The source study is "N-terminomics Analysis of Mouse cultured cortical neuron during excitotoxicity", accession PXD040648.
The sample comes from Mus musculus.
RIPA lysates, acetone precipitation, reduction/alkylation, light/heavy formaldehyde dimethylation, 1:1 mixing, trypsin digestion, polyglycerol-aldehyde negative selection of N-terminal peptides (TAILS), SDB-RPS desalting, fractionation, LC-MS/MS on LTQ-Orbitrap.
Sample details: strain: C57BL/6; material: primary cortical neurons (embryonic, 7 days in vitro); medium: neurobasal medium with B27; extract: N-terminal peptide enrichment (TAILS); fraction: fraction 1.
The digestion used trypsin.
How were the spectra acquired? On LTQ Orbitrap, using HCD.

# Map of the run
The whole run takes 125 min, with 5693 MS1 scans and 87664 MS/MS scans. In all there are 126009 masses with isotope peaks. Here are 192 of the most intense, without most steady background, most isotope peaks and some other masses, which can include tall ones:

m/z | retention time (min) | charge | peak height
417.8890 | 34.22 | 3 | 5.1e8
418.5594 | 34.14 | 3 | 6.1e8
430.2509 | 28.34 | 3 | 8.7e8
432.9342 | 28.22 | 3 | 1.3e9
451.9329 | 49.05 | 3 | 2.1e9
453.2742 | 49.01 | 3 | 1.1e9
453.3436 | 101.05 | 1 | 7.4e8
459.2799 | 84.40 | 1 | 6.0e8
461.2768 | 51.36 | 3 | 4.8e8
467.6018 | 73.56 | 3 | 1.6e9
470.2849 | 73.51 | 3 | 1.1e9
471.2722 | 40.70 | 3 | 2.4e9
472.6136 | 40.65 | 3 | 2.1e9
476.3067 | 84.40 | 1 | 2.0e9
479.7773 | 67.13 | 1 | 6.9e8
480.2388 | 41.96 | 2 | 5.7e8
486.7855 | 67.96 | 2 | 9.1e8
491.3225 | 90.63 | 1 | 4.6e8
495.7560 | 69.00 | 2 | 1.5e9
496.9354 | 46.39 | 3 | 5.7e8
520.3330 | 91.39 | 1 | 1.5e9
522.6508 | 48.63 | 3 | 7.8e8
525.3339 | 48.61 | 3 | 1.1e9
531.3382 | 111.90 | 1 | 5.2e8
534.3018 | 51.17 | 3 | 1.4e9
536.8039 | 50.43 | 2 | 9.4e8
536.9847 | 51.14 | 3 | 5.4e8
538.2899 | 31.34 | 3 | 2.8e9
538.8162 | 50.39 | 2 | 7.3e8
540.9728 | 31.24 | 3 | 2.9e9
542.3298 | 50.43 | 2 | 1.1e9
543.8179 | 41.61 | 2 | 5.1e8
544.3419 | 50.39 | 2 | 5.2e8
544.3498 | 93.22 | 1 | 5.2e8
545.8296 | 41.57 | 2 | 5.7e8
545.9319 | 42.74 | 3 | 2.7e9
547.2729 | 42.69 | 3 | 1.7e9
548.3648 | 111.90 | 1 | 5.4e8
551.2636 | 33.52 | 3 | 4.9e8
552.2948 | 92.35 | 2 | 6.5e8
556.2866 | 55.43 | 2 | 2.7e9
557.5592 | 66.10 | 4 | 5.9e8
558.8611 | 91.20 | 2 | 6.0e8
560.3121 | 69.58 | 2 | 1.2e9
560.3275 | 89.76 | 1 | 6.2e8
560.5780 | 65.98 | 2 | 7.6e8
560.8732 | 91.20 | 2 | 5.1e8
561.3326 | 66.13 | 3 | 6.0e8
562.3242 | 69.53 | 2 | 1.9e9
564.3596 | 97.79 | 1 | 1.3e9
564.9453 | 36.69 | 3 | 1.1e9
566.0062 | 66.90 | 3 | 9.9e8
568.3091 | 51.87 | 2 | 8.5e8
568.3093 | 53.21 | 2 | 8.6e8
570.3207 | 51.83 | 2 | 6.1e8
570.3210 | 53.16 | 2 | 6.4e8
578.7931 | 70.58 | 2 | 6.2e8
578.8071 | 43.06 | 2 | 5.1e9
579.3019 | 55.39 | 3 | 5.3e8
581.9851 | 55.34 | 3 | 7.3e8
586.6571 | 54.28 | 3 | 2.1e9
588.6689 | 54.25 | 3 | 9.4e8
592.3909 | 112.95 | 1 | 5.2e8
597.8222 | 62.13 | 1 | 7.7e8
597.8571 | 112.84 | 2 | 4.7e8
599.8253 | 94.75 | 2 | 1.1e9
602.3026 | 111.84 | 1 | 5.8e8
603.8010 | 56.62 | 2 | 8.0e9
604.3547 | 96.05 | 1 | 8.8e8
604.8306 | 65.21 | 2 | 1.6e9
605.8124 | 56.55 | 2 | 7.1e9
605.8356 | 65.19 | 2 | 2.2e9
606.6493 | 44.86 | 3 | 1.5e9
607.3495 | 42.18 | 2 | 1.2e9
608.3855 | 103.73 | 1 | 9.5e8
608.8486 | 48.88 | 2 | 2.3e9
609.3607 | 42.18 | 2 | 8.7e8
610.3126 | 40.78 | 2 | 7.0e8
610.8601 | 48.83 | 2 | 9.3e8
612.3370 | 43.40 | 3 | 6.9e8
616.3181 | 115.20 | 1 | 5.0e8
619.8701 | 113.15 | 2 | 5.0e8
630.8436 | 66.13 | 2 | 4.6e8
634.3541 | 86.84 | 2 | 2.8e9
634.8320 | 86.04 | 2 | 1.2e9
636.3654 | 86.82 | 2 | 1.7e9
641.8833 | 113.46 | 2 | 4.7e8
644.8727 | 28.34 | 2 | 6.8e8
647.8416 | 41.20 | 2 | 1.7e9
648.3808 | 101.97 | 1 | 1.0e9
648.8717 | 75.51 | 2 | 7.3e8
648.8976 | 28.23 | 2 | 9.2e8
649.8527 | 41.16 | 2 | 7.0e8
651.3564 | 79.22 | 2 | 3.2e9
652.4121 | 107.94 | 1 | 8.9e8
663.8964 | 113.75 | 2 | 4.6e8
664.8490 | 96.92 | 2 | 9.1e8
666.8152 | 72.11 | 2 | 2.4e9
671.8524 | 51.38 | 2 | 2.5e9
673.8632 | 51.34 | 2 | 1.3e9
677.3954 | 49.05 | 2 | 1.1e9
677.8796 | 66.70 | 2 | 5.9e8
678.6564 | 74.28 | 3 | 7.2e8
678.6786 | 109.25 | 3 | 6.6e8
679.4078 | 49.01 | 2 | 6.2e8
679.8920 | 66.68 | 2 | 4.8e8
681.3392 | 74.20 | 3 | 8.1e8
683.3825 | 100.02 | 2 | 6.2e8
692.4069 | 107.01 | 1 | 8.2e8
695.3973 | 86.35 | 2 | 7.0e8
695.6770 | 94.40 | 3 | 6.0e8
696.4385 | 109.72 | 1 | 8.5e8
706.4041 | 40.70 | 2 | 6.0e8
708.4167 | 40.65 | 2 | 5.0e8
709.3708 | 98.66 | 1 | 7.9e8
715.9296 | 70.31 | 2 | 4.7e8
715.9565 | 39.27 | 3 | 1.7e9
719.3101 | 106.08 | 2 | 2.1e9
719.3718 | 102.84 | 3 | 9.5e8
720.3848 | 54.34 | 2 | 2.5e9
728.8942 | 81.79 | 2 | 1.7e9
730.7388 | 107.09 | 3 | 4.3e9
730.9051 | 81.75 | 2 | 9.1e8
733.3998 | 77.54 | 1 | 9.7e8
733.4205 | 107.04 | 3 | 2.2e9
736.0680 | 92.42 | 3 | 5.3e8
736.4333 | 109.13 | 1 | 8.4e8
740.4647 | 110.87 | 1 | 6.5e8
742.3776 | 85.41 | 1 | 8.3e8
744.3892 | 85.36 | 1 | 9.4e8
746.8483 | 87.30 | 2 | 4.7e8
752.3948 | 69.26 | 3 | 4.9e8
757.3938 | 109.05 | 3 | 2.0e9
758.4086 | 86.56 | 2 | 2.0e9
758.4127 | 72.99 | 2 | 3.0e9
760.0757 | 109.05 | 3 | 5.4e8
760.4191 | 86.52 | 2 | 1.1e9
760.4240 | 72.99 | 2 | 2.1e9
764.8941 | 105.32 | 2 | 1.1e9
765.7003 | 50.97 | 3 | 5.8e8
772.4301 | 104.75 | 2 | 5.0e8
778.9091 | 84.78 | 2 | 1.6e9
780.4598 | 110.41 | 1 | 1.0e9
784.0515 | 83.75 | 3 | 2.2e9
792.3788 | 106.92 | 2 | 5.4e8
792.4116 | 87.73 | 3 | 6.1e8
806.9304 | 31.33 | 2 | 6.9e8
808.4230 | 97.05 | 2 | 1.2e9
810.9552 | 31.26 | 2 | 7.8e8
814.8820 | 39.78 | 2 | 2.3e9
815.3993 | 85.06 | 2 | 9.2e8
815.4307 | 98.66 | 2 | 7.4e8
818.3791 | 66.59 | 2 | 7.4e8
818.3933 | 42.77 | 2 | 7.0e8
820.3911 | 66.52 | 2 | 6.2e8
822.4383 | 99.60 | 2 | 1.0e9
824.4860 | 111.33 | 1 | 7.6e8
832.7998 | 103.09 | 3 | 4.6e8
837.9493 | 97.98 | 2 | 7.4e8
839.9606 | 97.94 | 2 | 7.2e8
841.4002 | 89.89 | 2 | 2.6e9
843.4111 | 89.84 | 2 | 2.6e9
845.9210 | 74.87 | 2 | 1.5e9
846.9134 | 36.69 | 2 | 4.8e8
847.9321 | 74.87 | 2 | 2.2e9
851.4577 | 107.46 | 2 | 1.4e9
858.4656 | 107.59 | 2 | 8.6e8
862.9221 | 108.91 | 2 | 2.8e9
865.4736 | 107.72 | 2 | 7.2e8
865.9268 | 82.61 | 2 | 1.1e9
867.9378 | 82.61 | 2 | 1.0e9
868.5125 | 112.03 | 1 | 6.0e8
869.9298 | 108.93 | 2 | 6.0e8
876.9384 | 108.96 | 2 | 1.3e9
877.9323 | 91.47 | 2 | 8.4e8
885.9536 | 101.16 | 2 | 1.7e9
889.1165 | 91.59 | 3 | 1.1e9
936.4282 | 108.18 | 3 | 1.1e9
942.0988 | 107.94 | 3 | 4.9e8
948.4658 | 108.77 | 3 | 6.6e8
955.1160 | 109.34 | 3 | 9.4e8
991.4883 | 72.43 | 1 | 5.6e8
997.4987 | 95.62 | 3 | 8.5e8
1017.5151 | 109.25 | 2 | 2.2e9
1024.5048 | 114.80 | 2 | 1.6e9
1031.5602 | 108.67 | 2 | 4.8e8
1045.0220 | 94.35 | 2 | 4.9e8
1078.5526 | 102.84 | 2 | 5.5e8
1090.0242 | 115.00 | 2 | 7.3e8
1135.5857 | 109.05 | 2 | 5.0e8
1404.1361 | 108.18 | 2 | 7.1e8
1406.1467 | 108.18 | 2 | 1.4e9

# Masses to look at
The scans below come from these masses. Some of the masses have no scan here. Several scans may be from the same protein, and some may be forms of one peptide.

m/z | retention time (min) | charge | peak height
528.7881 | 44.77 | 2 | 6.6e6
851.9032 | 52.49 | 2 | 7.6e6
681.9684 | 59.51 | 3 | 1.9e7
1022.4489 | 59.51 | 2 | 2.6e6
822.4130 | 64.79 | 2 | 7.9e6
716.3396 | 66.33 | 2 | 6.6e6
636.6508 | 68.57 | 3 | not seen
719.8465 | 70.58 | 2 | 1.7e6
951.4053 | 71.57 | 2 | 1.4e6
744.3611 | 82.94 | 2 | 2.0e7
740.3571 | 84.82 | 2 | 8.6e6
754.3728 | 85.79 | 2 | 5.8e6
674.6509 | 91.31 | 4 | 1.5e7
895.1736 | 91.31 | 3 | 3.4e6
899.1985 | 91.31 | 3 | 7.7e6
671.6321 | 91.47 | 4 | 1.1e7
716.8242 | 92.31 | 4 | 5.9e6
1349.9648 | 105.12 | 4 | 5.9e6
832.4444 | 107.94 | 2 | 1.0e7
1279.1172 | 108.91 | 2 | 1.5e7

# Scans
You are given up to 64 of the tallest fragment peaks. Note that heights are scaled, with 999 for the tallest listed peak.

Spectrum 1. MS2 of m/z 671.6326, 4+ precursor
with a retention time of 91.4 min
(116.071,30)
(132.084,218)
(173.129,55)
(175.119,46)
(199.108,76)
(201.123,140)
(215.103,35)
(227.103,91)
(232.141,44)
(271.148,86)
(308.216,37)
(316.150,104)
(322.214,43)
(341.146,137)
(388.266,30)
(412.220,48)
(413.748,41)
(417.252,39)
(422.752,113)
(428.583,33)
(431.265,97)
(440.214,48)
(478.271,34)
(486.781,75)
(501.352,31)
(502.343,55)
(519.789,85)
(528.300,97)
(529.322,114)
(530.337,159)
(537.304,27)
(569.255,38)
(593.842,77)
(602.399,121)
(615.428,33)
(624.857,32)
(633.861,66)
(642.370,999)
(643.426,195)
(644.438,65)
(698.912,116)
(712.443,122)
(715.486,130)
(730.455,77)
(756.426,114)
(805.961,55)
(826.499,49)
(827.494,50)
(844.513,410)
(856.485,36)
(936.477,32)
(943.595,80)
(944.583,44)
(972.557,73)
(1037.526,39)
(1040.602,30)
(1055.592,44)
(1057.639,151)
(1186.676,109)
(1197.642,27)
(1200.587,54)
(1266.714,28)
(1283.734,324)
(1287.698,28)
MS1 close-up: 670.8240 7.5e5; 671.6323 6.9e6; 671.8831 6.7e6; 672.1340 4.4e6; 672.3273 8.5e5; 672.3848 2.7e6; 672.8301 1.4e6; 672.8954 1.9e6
First choice: (me2)-MK(me2)TILSNQTVDIPENVEITLK(me2)GR
Probability: 0.90
Protein: Large ribosomal subunit protein uL6 (Rpl9, P51410)
Peak assignments: 175.119 is y1 | 232.141 is y2 | 388.266 is y3 | 501.352 is y4 | 602.399 is y5 | 715.486 is y6 | 943.595 is y8 | 1057.639 is y9 | 529.322 is y9^2 | 1186.676 is y10 | 593.842 is y10^2 | 1283.734 is y11 | 642.370 is y11^2 | 428.583 is y11^3 | 698.912 is y12^2 | 756.426 is y13^2 | 805.961 is y14^2 | 856.485 is y15^2 | 417.252 is b3 | 530.337 is b4 | 643.426 is b5 | 322.214 is b5^2 | 730.455 is b6 | 422.752 is b7^2 | 972.557 is b8 | 486.781 is b8^2 | 537.304 is b9^2 | 1287.698 is b11 | 827.494 is y7-NH3 | 1040.602 is y9-NH3 | 1266.714 is y11-NH3 | 633.861 is y11-NH3^2 | 712.443 is b6-H2O | 413.748 is b7-H2O^2 | 478.271 is b8-NH3^2 | 1055.592 is b9-H2O | 528.300 is b9-H2O^2 | 132.084 is a1 | 502.343 is a4 | 615.428 is a5 | 173.129 is LS-CO internal | 199.108 is PE-CO internal | 201.123 is LS internal | 215.103 is VD internal | 227.103 is PE internal | 316.150 is TVD internal | 341.146 is PEN internal | 440.214 is PENV internal | 569.255 is PENVE internal

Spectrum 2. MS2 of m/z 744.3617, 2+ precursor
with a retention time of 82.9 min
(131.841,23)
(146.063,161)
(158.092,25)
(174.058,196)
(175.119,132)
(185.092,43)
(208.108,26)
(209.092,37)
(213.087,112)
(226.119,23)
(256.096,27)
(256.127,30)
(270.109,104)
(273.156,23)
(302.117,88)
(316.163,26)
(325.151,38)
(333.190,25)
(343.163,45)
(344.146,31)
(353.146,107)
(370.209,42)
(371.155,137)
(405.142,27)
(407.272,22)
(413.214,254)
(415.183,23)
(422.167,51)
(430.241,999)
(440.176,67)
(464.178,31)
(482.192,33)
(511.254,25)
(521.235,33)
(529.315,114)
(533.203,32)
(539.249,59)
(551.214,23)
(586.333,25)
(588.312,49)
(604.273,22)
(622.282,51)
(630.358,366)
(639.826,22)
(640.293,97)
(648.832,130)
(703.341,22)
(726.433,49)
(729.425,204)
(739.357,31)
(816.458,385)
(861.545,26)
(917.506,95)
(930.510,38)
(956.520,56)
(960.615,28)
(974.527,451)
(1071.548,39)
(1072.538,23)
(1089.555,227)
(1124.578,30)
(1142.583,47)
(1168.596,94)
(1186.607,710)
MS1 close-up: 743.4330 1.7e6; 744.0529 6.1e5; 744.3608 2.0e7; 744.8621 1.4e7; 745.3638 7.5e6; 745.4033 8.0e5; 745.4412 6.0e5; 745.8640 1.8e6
First choice: (ac)-MQPDGTSVTVPGTR
Probability: 0.99
Protein: Tyrosine--tRNA ligase (Yars1, A2A7S7)
Peak assignments: 175.119 is y1 | 333.190 is y3 | 430.241 is y4 | 529.315 is y5 | 630.358 is y6 | 729.425 is y7 | 816.458 is y8 | 917.506 is y9 | 974.527 is y10 | 1089.555 is y11 | 1186.607 is y12 | 174.058 is b1 | 302.117 is b2 | 158.092 is y1-NH3 | 316.163 is y3-NH3 | 413.214 is y4-NH3 | 956.520 is y10-H2O | 1071.548 is y11-H2O | 1072.538 is y11-NH3 | 1168.596 is y12-H2O | 648.832 is y13-H2O^2 | 146.063 is a1 | 185.092 is PD-CO internal | 213.087 is PD internal | 226.119 is QP internal | 256.127 is PGT internal | 270.109 is PDG internal | 371.155 is PDGT internal

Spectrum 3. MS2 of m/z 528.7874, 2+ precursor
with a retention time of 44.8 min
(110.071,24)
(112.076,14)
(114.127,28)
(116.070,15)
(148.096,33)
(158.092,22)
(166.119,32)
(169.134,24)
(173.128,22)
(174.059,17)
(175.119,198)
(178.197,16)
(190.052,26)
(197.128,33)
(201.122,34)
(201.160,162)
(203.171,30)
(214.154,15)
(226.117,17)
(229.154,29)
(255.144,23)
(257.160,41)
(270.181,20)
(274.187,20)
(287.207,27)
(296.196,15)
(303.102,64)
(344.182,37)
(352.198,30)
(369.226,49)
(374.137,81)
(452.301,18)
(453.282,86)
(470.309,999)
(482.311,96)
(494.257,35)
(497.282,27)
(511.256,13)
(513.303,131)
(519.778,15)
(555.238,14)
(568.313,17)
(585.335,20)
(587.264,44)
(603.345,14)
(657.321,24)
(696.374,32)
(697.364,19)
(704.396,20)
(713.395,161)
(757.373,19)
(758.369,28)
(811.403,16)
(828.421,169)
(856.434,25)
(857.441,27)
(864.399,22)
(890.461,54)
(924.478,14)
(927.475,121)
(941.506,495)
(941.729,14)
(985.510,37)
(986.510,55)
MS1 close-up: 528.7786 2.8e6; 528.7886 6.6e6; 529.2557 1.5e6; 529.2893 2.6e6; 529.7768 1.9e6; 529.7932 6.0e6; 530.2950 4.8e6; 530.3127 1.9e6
First choice: (me2)-SLDQDPVVR
Probability: 0.90
Protein: Heat shock protein 105 kDa (Hsph1, Q61699)
Peak assignments: 175.119 is y1 | 274.187 is y2 | 470.309 is y4 | 585.335 is y5 | 713.395 is y6 | 828.421 is y7 | 941.506 is y8 | 116.070 is b1 | 229.154 is b2 | 344.182 is b3 | 587.264 is b5 | 158.092 is y1-NH3 | 257.160 is y2-NH3 | 452.301 is y4-H2O | 453.282 is y4-NH3 | 568.313 is y5-NH3 | 696.374 is y6-NH3 | 924.478 is y8-NH3 | 201.160 is a2 | 519.778 is p-H2O^2 | 169.134 is PV-CO internal | 197.128 is PV internal | 296.196 is PVV internal

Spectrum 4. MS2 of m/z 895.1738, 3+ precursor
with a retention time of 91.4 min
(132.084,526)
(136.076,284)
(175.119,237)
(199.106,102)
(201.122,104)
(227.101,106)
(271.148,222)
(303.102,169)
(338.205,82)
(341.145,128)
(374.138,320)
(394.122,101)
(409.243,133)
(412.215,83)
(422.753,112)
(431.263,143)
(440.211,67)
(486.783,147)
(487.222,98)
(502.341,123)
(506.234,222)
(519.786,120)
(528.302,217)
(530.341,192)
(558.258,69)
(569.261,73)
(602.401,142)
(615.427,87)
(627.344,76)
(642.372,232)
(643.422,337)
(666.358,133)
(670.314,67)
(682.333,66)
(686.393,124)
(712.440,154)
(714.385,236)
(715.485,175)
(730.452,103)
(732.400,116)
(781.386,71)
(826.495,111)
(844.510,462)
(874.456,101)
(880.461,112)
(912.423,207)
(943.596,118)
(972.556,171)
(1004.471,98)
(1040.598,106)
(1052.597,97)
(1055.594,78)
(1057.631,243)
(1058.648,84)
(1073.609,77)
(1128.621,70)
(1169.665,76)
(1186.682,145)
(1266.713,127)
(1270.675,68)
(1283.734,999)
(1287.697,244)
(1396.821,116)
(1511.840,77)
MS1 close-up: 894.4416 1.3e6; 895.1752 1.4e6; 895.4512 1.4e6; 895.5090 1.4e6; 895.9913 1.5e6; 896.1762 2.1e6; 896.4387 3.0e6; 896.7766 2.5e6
The same neutral mass as scan 1, in a different charge state and at about the same time. Recurring here: scan 1's y1, y5, y6, y8, y9, y10, y11 and y11^2.
First choice: (me2)-MK(me2)TILSNQTVDIPENVEITLK(me2)GR
Probability: 0.90
Protein: Large ribosomal subunit protein uL6 (Rpl9, P51410)
Peak assignments: 175.119 is y1 | 602.401 is y5 | 715.485 is y6 | 943.596 is y8 | 1057.631 is y9 | 1186.682 is y10 | 1283.734 is y11 | 642.372 is y11^2 | 1396.821 is y12 | 1511.840 is y13 | 530.341 is b4 | 643.422 is b5 | 730.452 is b6 | 422.753 is b7^2 | 972.556 is b8 | 486.783 is b8^2 | 1073.609 is b9 | 1287.697 is b11 | 1169.665 is y10-NH3 | 1266.713 is y11-NH3 | 712.440 is b6-H2O | 826.495 is b7-H2O | 1055.594 is b9-H2O | 528.302 is b9-H2O^2 | 1270.675 is b11-NH3 | 132.084 is a1 | 502.341 is a4 | 615.427 is a5 | 199.106 is PE-CO internal | 201.122 is LS internal | 227.101 is PE internal | 341.145 is PEN internal | 569.261 is PENVE internal

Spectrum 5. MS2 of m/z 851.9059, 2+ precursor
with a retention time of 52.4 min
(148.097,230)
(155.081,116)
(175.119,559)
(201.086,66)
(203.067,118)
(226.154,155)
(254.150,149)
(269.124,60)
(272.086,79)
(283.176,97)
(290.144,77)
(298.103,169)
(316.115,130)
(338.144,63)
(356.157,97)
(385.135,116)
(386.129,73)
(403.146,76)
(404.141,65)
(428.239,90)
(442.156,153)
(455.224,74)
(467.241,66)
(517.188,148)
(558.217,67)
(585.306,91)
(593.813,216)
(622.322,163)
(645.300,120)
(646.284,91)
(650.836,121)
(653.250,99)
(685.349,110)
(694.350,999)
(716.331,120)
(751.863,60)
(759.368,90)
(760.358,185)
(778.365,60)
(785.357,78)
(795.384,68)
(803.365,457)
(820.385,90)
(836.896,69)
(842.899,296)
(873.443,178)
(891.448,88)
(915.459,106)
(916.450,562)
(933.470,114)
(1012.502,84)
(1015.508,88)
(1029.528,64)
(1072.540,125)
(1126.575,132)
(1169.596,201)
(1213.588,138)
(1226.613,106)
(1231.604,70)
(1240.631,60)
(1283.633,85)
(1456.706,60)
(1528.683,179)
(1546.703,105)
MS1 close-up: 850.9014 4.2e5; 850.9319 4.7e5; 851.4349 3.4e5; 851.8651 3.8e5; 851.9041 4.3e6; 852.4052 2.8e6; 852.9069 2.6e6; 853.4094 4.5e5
First choice: (ac)-ASDSGGPGVLSASERDR
Probability: 0.99
Protein: Egl nine homolog 1 (Egln1, Q91YE3)
Peak assignments: 175.119 is y1 | 290.144 is y2 | 820.385 is y7 | 933.470 is y8 | 467.241 is y8^2 | 593.813 is y11^2 | 622.322 is y12^2 | 650.836 is y13^2 | 694.350 is y14^2 | 751.863 is y15^2 | 795.384 is y16^2 | 201.086 is b2 | 316.115 is b3 | 403.146 is b4 | 517.188 is b6 | 1528.683 is b16 | 428.239 is y3-H2O | 645.300 is y5-NH3 | 716.331 is y6-NH3 | 803.365 is y7-NH3 | 915.459 is y8-H2O | 916.450 is y8-NH3 | 1015.508 is y9-NH3 | 1072.540 is y10-NH3 | 1169.596 is y11-NH3 | 585.306 is y11-NH3^2 | 1226.613 is y12-NH3 | 1283.633 is y13-NH3 | 685.349 is y14-H2O^2 | 298.103 is b3-H2O | 385.135 is b4-H2O | 442.156 is b5-H2O | 653.250 is b8-H2O | 842.899 is p-H2O^2 | 155.081 is GP internal | 203.067 is SD internal | 254.150 is PGV internal | 269.124 is GGPG internal

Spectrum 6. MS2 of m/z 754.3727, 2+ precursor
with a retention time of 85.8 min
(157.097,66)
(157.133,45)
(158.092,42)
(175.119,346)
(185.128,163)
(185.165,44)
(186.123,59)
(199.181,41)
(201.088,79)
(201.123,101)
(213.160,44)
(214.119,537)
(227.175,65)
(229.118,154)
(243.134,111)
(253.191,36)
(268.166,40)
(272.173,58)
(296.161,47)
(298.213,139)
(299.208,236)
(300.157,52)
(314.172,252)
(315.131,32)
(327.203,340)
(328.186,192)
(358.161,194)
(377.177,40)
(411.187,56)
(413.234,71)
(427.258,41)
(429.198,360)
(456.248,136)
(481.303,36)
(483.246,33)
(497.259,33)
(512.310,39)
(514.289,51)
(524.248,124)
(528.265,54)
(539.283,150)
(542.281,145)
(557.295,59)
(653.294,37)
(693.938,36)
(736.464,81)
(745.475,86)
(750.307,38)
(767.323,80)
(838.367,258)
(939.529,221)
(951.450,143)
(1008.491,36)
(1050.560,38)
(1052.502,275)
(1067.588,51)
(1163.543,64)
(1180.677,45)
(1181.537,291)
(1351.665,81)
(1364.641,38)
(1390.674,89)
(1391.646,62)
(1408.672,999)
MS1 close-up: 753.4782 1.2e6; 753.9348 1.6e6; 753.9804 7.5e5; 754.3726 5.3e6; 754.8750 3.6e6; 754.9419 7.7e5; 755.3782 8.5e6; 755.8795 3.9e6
First choice: (me2)-AGGIETIANEFSDR
Probability: 0.90
Protein: Heat shock protein 105 kDa (Hsph1, Q61699)
Peak assignments: 175.119 is y1 | 377.177 is y3 | 524.248 is y4 | 653.294 is y5 | 767.323 is y6 | 838.367 is y7 | 951.450 is y8 | 1052.502 is y9 | 1181.537 is y10 | 1351.665 is y12 | 1408.672 is y13 | 157.097 is b2 | 214.119 is b3 | 327.203 is b4 | 456.248 is b5 | 557.295 is b6 | 158.092 is y1-NH3 | 750.307 is y6-NH3 | 1163.543 is y10-H2O | 1390.674 is y13-H2O | 1391.646 is y13-NH3 | 539.283 is b6-H2O | 186.123 is a3 | 299.208 is a4 | 157.133 is IA-CO internal | 185.128 is IA internal | 243.134 is IE internal | 300.157 is GIE internal | 315.131 is ANE internal

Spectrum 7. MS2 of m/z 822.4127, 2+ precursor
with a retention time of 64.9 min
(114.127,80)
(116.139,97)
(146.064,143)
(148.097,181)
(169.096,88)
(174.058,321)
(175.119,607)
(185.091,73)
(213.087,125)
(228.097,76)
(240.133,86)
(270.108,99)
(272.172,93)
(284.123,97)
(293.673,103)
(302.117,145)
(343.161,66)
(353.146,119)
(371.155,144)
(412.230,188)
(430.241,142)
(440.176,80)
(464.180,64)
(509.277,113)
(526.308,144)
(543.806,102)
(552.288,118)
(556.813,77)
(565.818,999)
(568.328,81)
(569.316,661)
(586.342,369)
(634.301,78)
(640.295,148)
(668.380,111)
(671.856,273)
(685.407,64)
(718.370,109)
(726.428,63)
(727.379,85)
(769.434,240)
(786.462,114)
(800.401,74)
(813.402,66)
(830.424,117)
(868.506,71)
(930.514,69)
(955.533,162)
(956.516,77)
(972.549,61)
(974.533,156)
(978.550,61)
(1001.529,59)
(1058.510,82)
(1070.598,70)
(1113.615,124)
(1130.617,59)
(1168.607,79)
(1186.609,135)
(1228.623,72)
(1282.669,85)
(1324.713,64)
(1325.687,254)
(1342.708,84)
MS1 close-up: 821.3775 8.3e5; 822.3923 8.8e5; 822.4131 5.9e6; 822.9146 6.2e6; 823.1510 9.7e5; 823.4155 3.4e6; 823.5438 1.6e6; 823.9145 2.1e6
Compared with scan 2, the neutral mass is about 156.10 Da heavier. Shared peaks include scan 2's b1, b2 and y1. Shifted by that mass: that scan's y4 to 586.342 (y5 here), y5 to 685.407 (y6 here), y6 to 786.462 (y7 here), y12 to 1342.708 (y13 here).
First choice: (ac)-MQPDGTSVTVPGTRR
Probability: 0.99
Protein: Tyrosine--tRNA ligase (Yars1, A2A7S7)
Peak assignments: 175.119 is y1 | 586.342 is y5 | 685.407 is y6 | 786.462 is y7 | 565.818 is y11^2 | 1342.708 is y13 | 671.856 is y13^2 | 174.058 is b1 | 302.117 is b2 | 568.328 is y5-H2O | 569.316 is y5-NH3 | 668.380 is y6-NH3 | 769.434 is y7-NH3 | 868.506 is y8-NH3 | 955.533 is y9-NH3 | 556.813 is y11-H2O^2 | 1228.623 is y12-NH3 | 1325.687 is y13-NH3 | 727.379 is y14-NH3^2 | 146.064 is a1 | 813.402 is p-H2O^2 | 185.091 is PD-CO internal | 213.087 is PD internal | 270.108 is PDG internal | 371.155 is PDGT internal | 412.230 is PGTR internal

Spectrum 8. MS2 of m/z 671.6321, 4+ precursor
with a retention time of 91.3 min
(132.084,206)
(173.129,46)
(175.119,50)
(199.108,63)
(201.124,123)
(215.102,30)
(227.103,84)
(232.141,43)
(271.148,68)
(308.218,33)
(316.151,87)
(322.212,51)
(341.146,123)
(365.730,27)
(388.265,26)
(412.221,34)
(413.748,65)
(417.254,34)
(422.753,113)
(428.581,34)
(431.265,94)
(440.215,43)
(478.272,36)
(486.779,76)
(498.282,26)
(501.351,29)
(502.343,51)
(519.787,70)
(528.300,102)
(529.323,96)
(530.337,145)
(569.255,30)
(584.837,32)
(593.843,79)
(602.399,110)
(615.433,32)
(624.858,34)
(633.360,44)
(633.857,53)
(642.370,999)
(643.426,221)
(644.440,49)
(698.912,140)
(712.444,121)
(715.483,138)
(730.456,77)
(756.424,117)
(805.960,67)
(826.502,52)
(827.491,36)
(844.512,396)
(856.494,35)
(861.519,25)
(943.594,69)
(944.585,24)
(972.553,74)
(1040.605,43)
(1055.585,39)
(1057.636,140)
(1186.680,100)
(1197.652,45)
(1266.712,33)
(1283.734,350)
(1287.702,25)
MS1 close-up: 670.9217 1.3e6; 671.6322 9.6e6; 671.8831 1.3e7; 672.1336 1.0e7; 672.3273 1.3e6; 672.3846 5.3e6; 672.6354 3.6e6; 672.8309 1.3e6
Same neutral mass as scan 4, at another charge and at about the same time. Shared peaks include scan 4's y1, y5, y6, y8, y9, y10, y11 and y11^2.
First choice: (me2)-MK(me2)TILSNQTVDIPENVEITLK(me2)GR
Probability: 0.90
Protein: Large ribosomal subunit protein uL6 (Rpl9, P51410)
Peak assignments: 175.119 is y1 | 232.141 is y2 | 388.265 is y3 | 501.351 is y4 | 602.399 is y5 | 715.483 is y6 | 943.594 is y8 | 1057.636 is y9 | 529.323 is y9^2 | 1186.680 is y10 | 593.843 is y10^2 | 1283.734 is y11 | 642.370 is y11^2 | 428.581 is y11^3 | 698.912 is y12^2 | 756.424 is y13^2 | 805.960 is y14^2 | 417.254 is b3 | 530.337 is b4 | 643.426 is b5 | 322.212 is b5^2 | 730.456 is b6 | 365.730 is b6^2 | 422.753 is b7^2 | 972.553 is b8 | 486.779 is b8^2 | 1287.702 is b11 | 1040.605 is y9-NH3 | 584.837 is y10-H2O^2 | 1266.712 is y11-NH3 | 633.360 is y11-H2O^2 | 633.857 is y11-NH3^2 | 712.444 is b6-H2O | 413.748 is b7-H2O^2 | 478.272 is b8-NH3^2 | 1055.585 is b9-H2O | 528.300 is b9-H2O^2 | 132.084 is a1 | 502.343 is a4 | 173.129 is LS-CO internal | 199.108 is PE-CO internal | 201.124 is LS internal | 215.102 is VD internal | 227.103 is PE internal | 316.151 is TVD internal | 341.146 is PEN internal | 440.215 is PENV internal | 569.255 is PENVE internal

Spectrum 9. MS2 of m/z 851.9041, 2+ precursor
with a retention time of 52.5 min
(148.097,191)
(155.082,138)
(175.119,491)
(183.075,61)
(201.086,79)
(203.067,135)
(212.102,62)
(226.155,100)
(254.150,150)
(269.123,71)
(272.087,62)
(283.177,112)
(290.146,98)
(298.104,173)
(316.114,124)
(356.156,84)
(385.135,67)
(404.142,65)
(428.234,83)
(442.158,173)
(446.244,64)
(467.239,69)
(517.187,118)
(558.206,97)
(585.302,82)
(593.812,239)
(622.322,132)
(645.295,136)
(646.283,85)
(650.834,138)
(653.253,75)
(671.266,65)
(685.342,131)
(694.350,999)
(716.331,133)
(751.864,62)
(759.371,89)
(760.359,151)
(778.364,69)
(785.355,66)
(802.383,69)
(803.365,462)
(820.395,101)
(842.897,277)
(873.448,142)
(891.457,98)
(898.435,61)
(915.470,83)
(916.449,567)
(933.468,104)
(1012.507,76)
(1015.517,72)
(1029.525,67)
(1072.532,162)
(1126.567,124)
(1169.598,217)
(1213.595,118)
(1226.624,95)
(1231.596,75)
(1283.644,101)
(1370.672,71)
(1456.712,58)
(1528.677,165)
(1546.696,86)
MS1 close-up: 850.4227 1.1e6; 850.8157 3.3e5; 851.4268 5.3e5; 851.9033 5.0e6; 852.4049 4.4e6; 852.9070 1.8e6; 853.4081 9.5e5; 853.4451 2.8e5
Same precursor as scan 5 and at about the same time. Recurring here: scan 5's y7, y8, y8^2, y11^2, y12^2, y13^2, y14^2 and y15^2.
First choice: (ac)-ASDSGGPGVLSASERDR
Probability: 0.99
Protein: Egl nine homolog 1 (Egln1, Q91YE3)
Peak assignments: 175.119 is y1 | 290.146 is y2 | 446.244 is y3 | 820.395 is y7 | 933.468 is y8 | 467.239 is y8^2 | 593.812 is y11^2 | 622.322 is y12^2 | 650.834 is y13^2 | 694.350 is y14^2 | 751.864 is y15^2 | 201.086 is b2 | 316.114 is b3 | 517.187 is b6 | 671.266 is b8 | 1528.677 is b16 | 428.234 is y3-H2O | 645.295 is y5-NH3 | 716.331 is y6-NH3 | 802.383 is y7-H2O | 803.365 is y7-NH3 | 915.470 is y8-H2O | 916.449 is y8-NH3 | 1015.517 is y9-NH3 | 1072.532 is y10-NH3 | 1169.598 is y11-NH3 | 585.302 is y11-NH3^2 | 1226.624 is y12-NH3 | 1283.644 is y13-NH3 | 1370.672 is y14-NH3 | 685.342 is y14-H2O^2 | 183.075 is b2-H2O | 298.104 is b3-H2O | 385.135 is b4-H2O | 442.158 is b5-H2O | 653.253 is b8-H2O | 842.897 is p-H2O^2 | 155.082 is GP internal | 203.067 is SD internal | 212.102 is GGP internal | 254.150 is PGV internal | 269.123 is GGPG internal

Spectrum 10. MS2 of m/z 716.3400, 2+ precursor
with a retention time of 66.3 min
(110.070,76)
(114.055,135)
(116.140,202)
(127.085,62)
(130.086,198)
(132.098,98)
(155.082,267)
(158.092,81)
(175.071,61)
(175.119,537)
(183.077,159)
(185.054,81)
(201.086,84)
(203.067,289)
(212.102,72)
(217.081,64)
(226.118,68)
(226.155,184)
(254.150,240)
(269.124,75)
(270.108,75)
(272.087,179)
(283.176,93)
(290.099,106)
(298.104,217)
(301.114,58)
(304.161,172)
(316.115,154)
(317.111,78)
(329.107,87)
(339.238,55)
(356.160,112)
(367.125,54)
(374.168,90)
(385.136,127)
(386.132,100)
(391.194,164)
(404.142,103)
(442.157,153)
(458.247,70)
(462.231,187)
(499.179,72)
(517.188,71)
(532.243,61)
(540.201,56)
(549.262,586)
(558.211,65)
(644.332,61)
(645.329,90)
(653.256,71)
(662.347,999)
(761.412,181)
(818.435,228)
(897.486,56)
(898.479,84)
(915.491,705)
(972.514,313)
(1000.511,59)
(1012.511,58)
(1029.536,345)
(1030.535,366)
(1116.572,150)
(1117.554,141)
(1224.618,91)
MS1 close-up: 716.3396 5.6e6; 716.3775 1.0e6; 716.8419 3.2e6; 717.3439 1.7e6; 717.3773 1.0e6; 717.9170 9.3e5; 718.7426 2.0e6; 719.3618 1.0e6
Relative to scan 9, this peptide measures about 271.13 Da lighter. The peaks in common include that scan's b2, b3, b6 and y1. Shifted by that mass, divided by the ion's charge: scan 9's y7 to 549.262 (y5 here), y8 to 662.347 (y6 here), y11^2 to 458.247 (y9^2 here).
First choice: (ac)-ASDSGGPGVLSASER
Probability: 0.99
Protein: Egl nine homolog 1 (Egln1, Q91YE3)
Peak assignments: 175.119 is y1 | 304.161 is y2 | 391.194 is y3 | 462.231 is y4 | 549.262 is y5 | 662.347 is y6 | 761.412 is y7 | 818.435 is y8 | 915.491 is y9 | 458.247 is y9^2 | 972.514 is y10 | 1029.536 is y11 | 1116.572 is y12 | 114.055 is b1 | 201.086 is b2 | 316.115 is b3 | 517.188 is b6 | 158.092 is y1-NH3 | 374.168 is y3-NH3 | 532.243 is y5-NH3 | 644.332 is y6-H2O | 645.329 is y6-NH3 | 897.486 is y9-H2O | 1012.511 is y11-NH3 | 183.077 is b2-H2O | 298.104 is b3-H2O | 385.136 is b4-H2O | 442.157 is b5-H2O | 499.179 is b6-H2O | 653.256 is b8-H2O | 127.085 is GP-CO internal | 155.082 is GP internal | 175.071 is SD-CO internal | 185.054 is SD-H2O internal | 203.067 is SD internal | 212.102 is GGP internal | 217.081 is SE internal | 254.150 is PGV internal | 269.124 is GGPG internal | 272.087 is SDS-H2O internal | 290.099 is SDS internal | 317.111 is DSGG internal | 1030.535 is y11 13C

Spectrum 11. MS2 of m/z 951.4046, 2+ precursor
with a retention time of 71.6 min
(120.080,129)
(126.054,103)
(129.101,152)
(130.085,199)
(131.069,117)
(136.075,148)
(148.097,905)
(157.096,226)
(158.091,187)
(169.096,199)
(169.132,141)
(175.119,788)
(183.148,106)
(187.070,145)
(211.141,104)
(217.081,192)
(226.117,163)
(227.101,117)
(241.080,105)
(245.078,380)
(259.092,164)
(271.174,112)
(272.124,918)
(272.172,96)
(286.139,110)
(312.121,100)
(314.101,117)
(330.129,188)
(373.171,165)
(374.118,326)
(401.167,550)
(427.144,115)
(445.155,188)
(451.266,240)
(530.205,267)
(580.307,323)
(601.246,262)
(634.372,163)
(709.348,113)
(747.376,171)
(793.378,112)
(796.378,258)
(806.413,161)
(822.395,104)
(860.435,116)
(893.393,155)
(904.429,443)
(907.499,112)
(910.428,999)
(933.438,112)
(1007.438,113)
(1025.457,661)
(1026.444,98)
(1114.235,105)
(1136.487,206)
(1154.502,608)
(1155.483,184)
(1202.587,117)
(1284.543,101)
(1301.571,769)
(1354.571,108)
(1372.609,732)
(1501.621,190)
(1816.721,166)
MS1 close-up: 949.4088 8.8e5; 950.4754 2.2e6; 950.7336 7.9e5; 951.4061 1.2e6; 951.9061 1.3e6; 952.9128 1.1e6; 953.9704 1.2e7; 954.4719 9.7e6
First choice: none found

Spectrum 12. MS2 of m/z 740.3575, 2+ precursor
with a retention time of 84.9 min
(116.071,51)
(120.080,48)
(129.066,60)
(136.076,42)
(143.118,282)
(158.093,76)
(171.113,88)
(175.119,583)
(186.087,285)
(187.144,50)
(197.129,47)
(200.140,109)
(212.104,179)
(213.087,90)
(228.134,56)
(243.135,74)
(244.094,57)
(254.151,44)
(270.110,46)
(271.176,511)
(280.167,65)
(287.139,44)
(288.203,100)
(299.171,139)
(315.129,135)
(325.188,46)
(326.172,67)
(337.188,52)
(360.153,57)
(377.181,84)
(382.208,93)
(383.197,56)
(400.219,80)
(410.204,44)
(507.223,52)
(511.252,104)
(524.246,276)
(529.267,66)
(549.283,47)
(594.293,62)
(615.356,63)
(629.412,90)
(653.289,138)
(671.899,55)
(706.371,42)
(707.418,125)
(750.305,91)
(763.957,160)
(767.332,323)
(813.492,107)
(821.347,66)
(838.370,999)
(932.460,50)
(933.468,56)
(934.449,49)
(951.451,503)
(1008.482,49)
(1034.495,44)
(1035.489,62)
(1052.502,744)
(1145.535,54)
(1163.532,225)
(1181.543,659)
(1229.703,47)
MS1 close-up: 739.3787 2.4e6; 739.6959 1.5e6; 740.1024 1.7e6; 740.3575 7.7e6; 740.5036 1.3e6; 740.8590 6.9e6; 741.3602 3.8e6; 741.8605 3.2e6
Relative to scan 6, this peptide measures about 28.03 Da lighter. Recurring here: that scan's y3, y4, y5, y6, y7, y8, y9 and y10. Shifted by that mass: scan 6's b2 to 129.066, b3 to 186.087, b4 to 299.171, b6 to 529.267.
First choice: AGGIETIANEFSDR
Probability: 0.99
Protein: Heat shock protein 105 kDa (Hsph1, Q61699)
Peak assignments: 175.119 is y1 | 377.181 is y3 | 524.246 is y4 | 653.289 is y5 | 767.332 is y6 | 838.370 is y7 | 951.451 is y8 | 1052.502 is y9 | 1181.543 is y10 | 129.066 is b2 | 186.087 is b3 | 299.171 is b4 | 529.267 is b6 | 360.153 is y3-NH3 | 507.223 is y4-NH3 | 750.305 is y6-NH3 | 821.347 is y7-NH3 | 1034.495 is y9-H2O | 1163.532 is y10-H2O | 410.204 is b5-H2O | 511.252 is b6-H2O | 158.093 is a3 | 271.176 is a4 | 143.118 is GI-CO internal | 171.113 is GI internal | 228.134 is GGI internal | 243.135 is IE internal | 244.094 is NE internal | 315.129 is ANE internal | 400.219 is TIAN internal | 120.080 is F immonium

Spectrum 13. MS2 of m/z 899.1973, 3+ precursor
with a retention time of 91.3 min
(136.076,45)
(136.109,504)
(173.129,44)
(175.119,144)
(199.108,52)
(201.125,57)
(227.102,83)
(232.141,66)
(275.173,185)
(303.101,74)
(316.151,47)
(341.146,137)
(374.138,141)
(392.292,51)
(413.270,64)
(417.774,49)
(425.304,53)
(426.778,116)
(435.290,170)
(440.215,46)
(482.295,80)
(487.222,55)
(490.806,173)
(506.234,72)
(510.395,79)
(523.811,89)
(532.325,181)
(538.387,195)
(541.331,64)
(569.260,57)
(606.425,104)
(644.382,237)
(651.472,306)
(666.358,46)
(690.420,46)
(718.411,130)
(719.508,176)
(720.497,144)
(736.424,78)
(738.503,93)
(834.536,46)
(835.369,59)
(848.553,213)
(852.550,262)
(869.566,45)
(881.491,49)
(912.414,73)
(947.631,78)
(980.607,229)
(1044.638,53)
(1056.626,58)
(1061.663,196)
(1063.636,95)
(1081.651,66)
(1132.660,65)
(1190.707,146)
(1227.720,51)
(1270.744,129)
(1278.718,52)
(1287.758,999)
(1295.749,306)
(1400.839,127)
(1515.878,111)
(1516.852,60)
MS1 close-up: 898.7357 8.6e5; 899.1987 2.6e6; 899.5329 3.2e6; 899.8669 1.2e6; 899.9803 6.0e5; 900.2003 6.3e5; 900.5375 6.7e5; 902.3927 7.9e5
First choice: (me2+4)-MK(me2+4)TILSNQTVDIPENVEITLK(me2+4)GR
Probability: 0.90
Protein: Large ribosomal subunit protein uL6 (Rpl9, P51410)
Peak assignments: 175.119 is y1 | 232.141 is y2 | 392.292 is y3 | 606.425 is y5 | 719.508 is y6 | 848.553 is y7 | 1061.663 is y9 | 1190.707 is y10 | 1287.758 is y11 | 644.382 is y11^2 | 1400.839 is y12 | 1515.878 is y13 | 425.304 is b3 | 538.387 is b4 | 651.472 is b5 | 738.503 is b6 | 852.550 is b7 | 426.778 is b7^2 | 980.607 is b8 | 490.806 is b8^2 | 1081.651 is b9 | 541.331 is b9^2 | 1295.749 is b11 | 1044.638 is y9-NH3 | 720.497 is b6-H2O | 834.536 is b7-H2O | 417.774 is b7-H2O^2 | 482.295 is b8-NH3^2 | 1063.636 is b9-H2O | 532.325 is b9-H2O^2 | 1278.718 is b11-NH3 | 136.109 is a1 | 510.395 is a4 | 173.129 is LS-CO internal | 199.108 is PE-CO internal | 201.125 is LS internal | 227.102 is PE internal | 316.151 is TVD internal | 341.146 is PEN internal | 440.215 is PENV internal | 569.260 is PENVE internal

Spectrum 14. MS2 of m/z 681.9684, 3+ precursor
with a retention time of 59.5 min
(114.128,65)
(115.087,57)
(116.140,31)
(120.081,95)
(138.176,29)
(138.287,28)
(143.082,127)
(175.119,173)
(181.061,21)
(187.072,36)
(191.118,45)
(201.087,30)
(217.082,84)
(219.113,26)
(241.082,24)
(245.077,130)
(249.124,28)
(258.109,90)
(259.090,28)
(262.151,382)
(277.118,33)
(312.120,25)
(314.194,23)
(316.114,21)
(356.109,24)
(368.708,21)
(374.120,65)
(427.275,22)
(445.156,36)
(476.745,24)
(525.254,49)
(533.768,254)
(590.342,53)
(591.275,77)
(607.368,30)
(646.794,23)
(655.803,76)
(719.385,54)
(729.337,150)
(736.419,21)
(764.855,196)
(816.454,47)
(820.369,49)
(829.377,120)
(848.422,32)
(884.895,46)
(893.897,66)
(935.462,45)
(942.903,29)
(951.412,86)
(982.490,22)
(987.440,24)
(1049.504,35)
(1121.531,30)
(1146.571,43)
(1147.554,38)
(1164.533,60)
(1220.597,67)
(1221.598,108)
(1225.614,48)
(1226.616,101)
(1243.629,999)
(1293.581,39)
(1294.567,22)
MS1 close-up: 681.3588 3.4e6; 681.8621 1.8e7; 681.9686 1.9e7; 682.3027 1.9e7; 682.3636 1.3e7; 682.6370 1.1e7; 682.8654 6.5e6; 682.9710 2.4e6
First choice: AADEEAFEDNSEEYIRR
Probability: 0.99
Protein: Exportin-2 (Cse1l, Q9ERK4)
Peak assignments: 175.119 is y1 | 607.368 is y4 | 368.708 is y5^2 | 476.745 is y7^2 | 533.768 is y8^2 | 591.275 is y9^2 | 655.803 is y10^2 | 729.337 is y11^2 | 764.855 is y12^2 | 829.377 is y13^2 | 893.897 is y14^2 | 951.412 is y15^2 | 143.082 is b2 | 258.109 is b3 | 314.194 is y2-NH3 | 427.275 is y3-NH3 | 590.342 is y4-NH3 | 719.385 is y5-NH3 | 848.422 is y6-NH3 | 935.462 is y7-NH3 | 1049.504 is y8-NH3 | 525.254 is y8-NH3^2 | 1164.533 is y9-NH3 | 1293.581 is y10-NH3 | 646.794 is y10-H2O^2 | 820.369 is y13-H2O^2 | 884.895 is y14-H2O^2 | 942.903 is y15-NH3^2 | 115.087 is a2 | 187.072 is AD internal | 191.118 is AF-CO internal | 201.087 is EA internal | 217.082 is SE internal | 219.113 is AF internal | 245.077 is DE internal | 249.124 is FE-CO internal | 277.118 is FE internal | 316.114 is ADE internal | 356.109 is DEE-H2O internal | 374.120 is DEE internal | 445.156 is ADEE internal | 120.081 is F immonium

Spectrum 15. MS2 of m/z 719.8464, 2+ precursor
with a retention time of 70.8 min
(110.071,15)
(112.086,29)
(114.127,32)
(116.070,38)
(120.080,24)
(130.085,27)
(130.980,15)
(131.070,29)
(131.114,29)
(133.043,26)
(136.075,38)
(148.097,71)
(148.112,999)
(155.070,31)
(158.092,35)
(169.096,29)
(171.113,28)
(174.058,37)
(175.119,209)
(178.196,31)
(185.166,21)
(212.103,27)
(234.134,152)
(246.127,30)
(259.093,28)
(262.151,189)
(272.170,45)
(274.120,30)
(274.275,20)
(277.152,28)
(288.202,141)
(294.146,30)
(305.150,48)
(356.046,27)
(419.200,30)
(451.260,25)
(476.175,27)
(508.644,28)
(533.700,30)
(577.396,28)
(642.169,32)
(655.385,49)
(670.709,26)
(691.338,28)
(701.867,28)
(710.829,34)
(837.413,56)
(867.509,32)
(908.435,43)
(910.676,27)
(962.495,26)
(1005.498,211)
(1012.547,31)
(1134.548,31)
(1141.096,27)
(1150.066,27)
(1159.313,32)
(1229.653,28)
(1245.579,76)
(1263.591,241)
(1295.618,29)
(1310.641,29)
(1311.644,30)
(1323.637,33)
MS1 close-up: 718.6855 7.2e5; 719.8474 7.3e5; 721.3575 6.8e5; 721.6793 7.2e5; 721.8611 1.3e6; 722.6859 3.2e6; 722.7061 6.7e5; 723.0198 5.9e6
First choice: (me2)-FEEPAPLSYDSR
Probability: 0.90
Protein: Tight junction protein 1 (Tjp1, P39447)
Peak assignments: 175.119 is y1 | 262.151 is y2 | 837.413 is y7 | 908.435 is y8 | 1005.498 is y9 | 1134.548 is y10 | 1263.591 is y11 | 305.150 is b2 | 158.092 is y1-NH3 | 1245.579 is y11-H2O | 148.112 is a1 | 277.152 is a2 | 710.829 is p-H2O^2 | 169.096 is PA internal | 259.093 is EE internal | 112.086 is R-NH3 immonium | 120.080 is F immonium | 136.075 is Y immonium

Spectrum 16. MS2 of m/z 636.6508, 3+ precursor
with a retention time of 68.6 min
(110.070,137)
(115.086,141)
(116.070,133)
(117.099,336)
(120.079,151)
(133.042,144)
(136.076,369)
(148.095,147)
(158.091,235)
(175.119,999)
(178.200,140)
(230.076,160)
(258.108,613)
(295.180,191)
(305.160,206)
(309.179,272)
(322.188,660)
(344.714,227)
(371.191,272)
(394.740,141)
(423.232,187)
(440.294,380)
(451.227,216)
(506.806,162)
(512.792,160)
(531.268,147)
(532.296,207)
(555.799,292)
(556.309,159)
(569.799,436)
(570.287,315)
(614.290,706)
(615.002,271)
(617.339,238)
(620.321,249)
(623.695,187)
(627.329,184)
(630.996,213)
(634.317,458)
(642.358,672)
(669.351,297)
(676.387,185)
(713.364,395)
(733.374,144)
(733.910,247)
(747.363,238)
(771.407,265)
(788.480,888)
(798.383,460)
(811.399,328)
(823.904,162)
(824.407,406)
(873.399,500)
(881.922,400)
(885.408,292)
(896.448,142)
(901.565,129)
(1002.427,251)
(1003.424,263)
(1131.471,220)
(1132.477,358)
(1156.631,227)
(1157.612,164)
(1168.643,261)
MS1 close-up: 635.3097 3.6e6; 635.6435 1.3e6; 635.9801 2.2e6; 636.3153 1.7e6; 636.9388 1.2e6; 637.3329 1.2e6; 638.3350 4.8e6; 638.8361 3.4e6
First choice: (me2+4)-NDAK(me2+4)NAVEEC(cam)VYEFR
Probability: 0.90
Protein: Heat shock protein 105 kDa (Hsph1, Q61699)
Peak assignments: 175.119 is y1 | 322.188 is y2 | 451.227 is y3 | 614.290 is y4 | 713.364 is y5 | 873.399 is y6 | 1002.427 is y7 | 1131.471 is y8 | 823.904 is y13^2 | 158.091 is y1-NH3 | 305.160 is y2-NH3 | 295.180 is b5-H2O^2 | 120.079 is F immonium | 133.042 is C(cam) immonium | 136.076 is Y immonium | 1003.424 is y7 13C

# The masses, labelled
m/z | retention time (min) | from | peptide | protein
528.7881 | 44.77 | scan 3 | (me2)-SLDQDPVVR | Hsph1
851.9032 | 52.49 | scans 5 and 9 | (ac)-ASDSGGPGVLSASERDR | Egln1
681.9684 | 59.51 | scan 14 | AADEEAFEDNSEEYIRR | Cse1l
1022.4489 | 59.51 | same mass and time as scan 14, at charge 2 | AADEEAFEDNSEEYIRR | Cse1l
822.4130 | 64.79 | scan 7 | (ac)-MQPDGTSVTVPGTRR | Yars1
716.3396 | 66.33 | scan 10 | (ac)-ASDSGGPGVLSASER | Egln1
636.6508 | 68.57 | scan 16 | (me2+4)-NDAK(me2+4)NAVEEC(cam)VYEFR | Hsph1
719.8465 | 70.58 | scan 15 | (me2)-FEEPAPLSYDSR | Tjp1
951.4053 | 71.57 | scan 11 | unassigned | -
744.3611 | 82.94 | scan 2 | (ac)-MQPDGTSVTVPGTR | Yars1
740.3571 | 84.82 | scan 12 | AGGIETIANEFSDR | Hsph1
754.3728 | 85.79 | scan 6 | (me2)-AGGIETIANEFSDR | Hsph1
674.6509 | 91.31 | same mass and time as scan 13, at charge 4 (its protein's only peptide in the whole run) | (me2+4)-MK(me2+4)TILSNQTVDIPENVEITLK(me2+4)GR | Rpl9 (rests on one peptide)
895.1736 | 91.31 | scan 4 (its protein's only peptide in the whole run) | (me2)-MK(me2)TILSNQTVDIPENVEITLK(me2)GR | Rpl9 (rests on one peptide)
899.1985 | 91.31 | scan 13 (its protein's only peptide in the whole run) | (me2+4)-MK(me2+4)TILSNQTVDIPENVEITLK(me2+4)GR | Rpl9 (rests on one peptide)
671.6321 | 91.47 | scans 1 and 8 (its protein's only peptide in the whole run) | (me2)-MK(me2)TILSNQTVDIPENVEITLK(me2)GR | Rpl9 (rests on one peptide)
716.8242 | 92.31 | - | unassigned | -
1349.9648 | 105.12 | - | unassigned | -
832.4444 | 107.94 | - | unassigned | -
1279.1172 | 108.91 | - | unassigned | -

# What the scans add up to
- Scans 2 and 7: 2 peptides of Tyrosine--tRNA ligase (Yars1, A2A7S7). These scans cover residues 1-15 of its 564 residues.
- Scans 3, 6, 12 and 16: 3 peptides of Heat shock protein 105 kDa (Hsph1, Q61699). These scans cover residues 20-33, 633-647 and 774-782 of its 858 residues.
- Scans 5, 9 and 10: 2 peptides of Egl nine homolog 1 (Egln1, Q91YE3). These scans cover residues 2-18 of its 400 residues.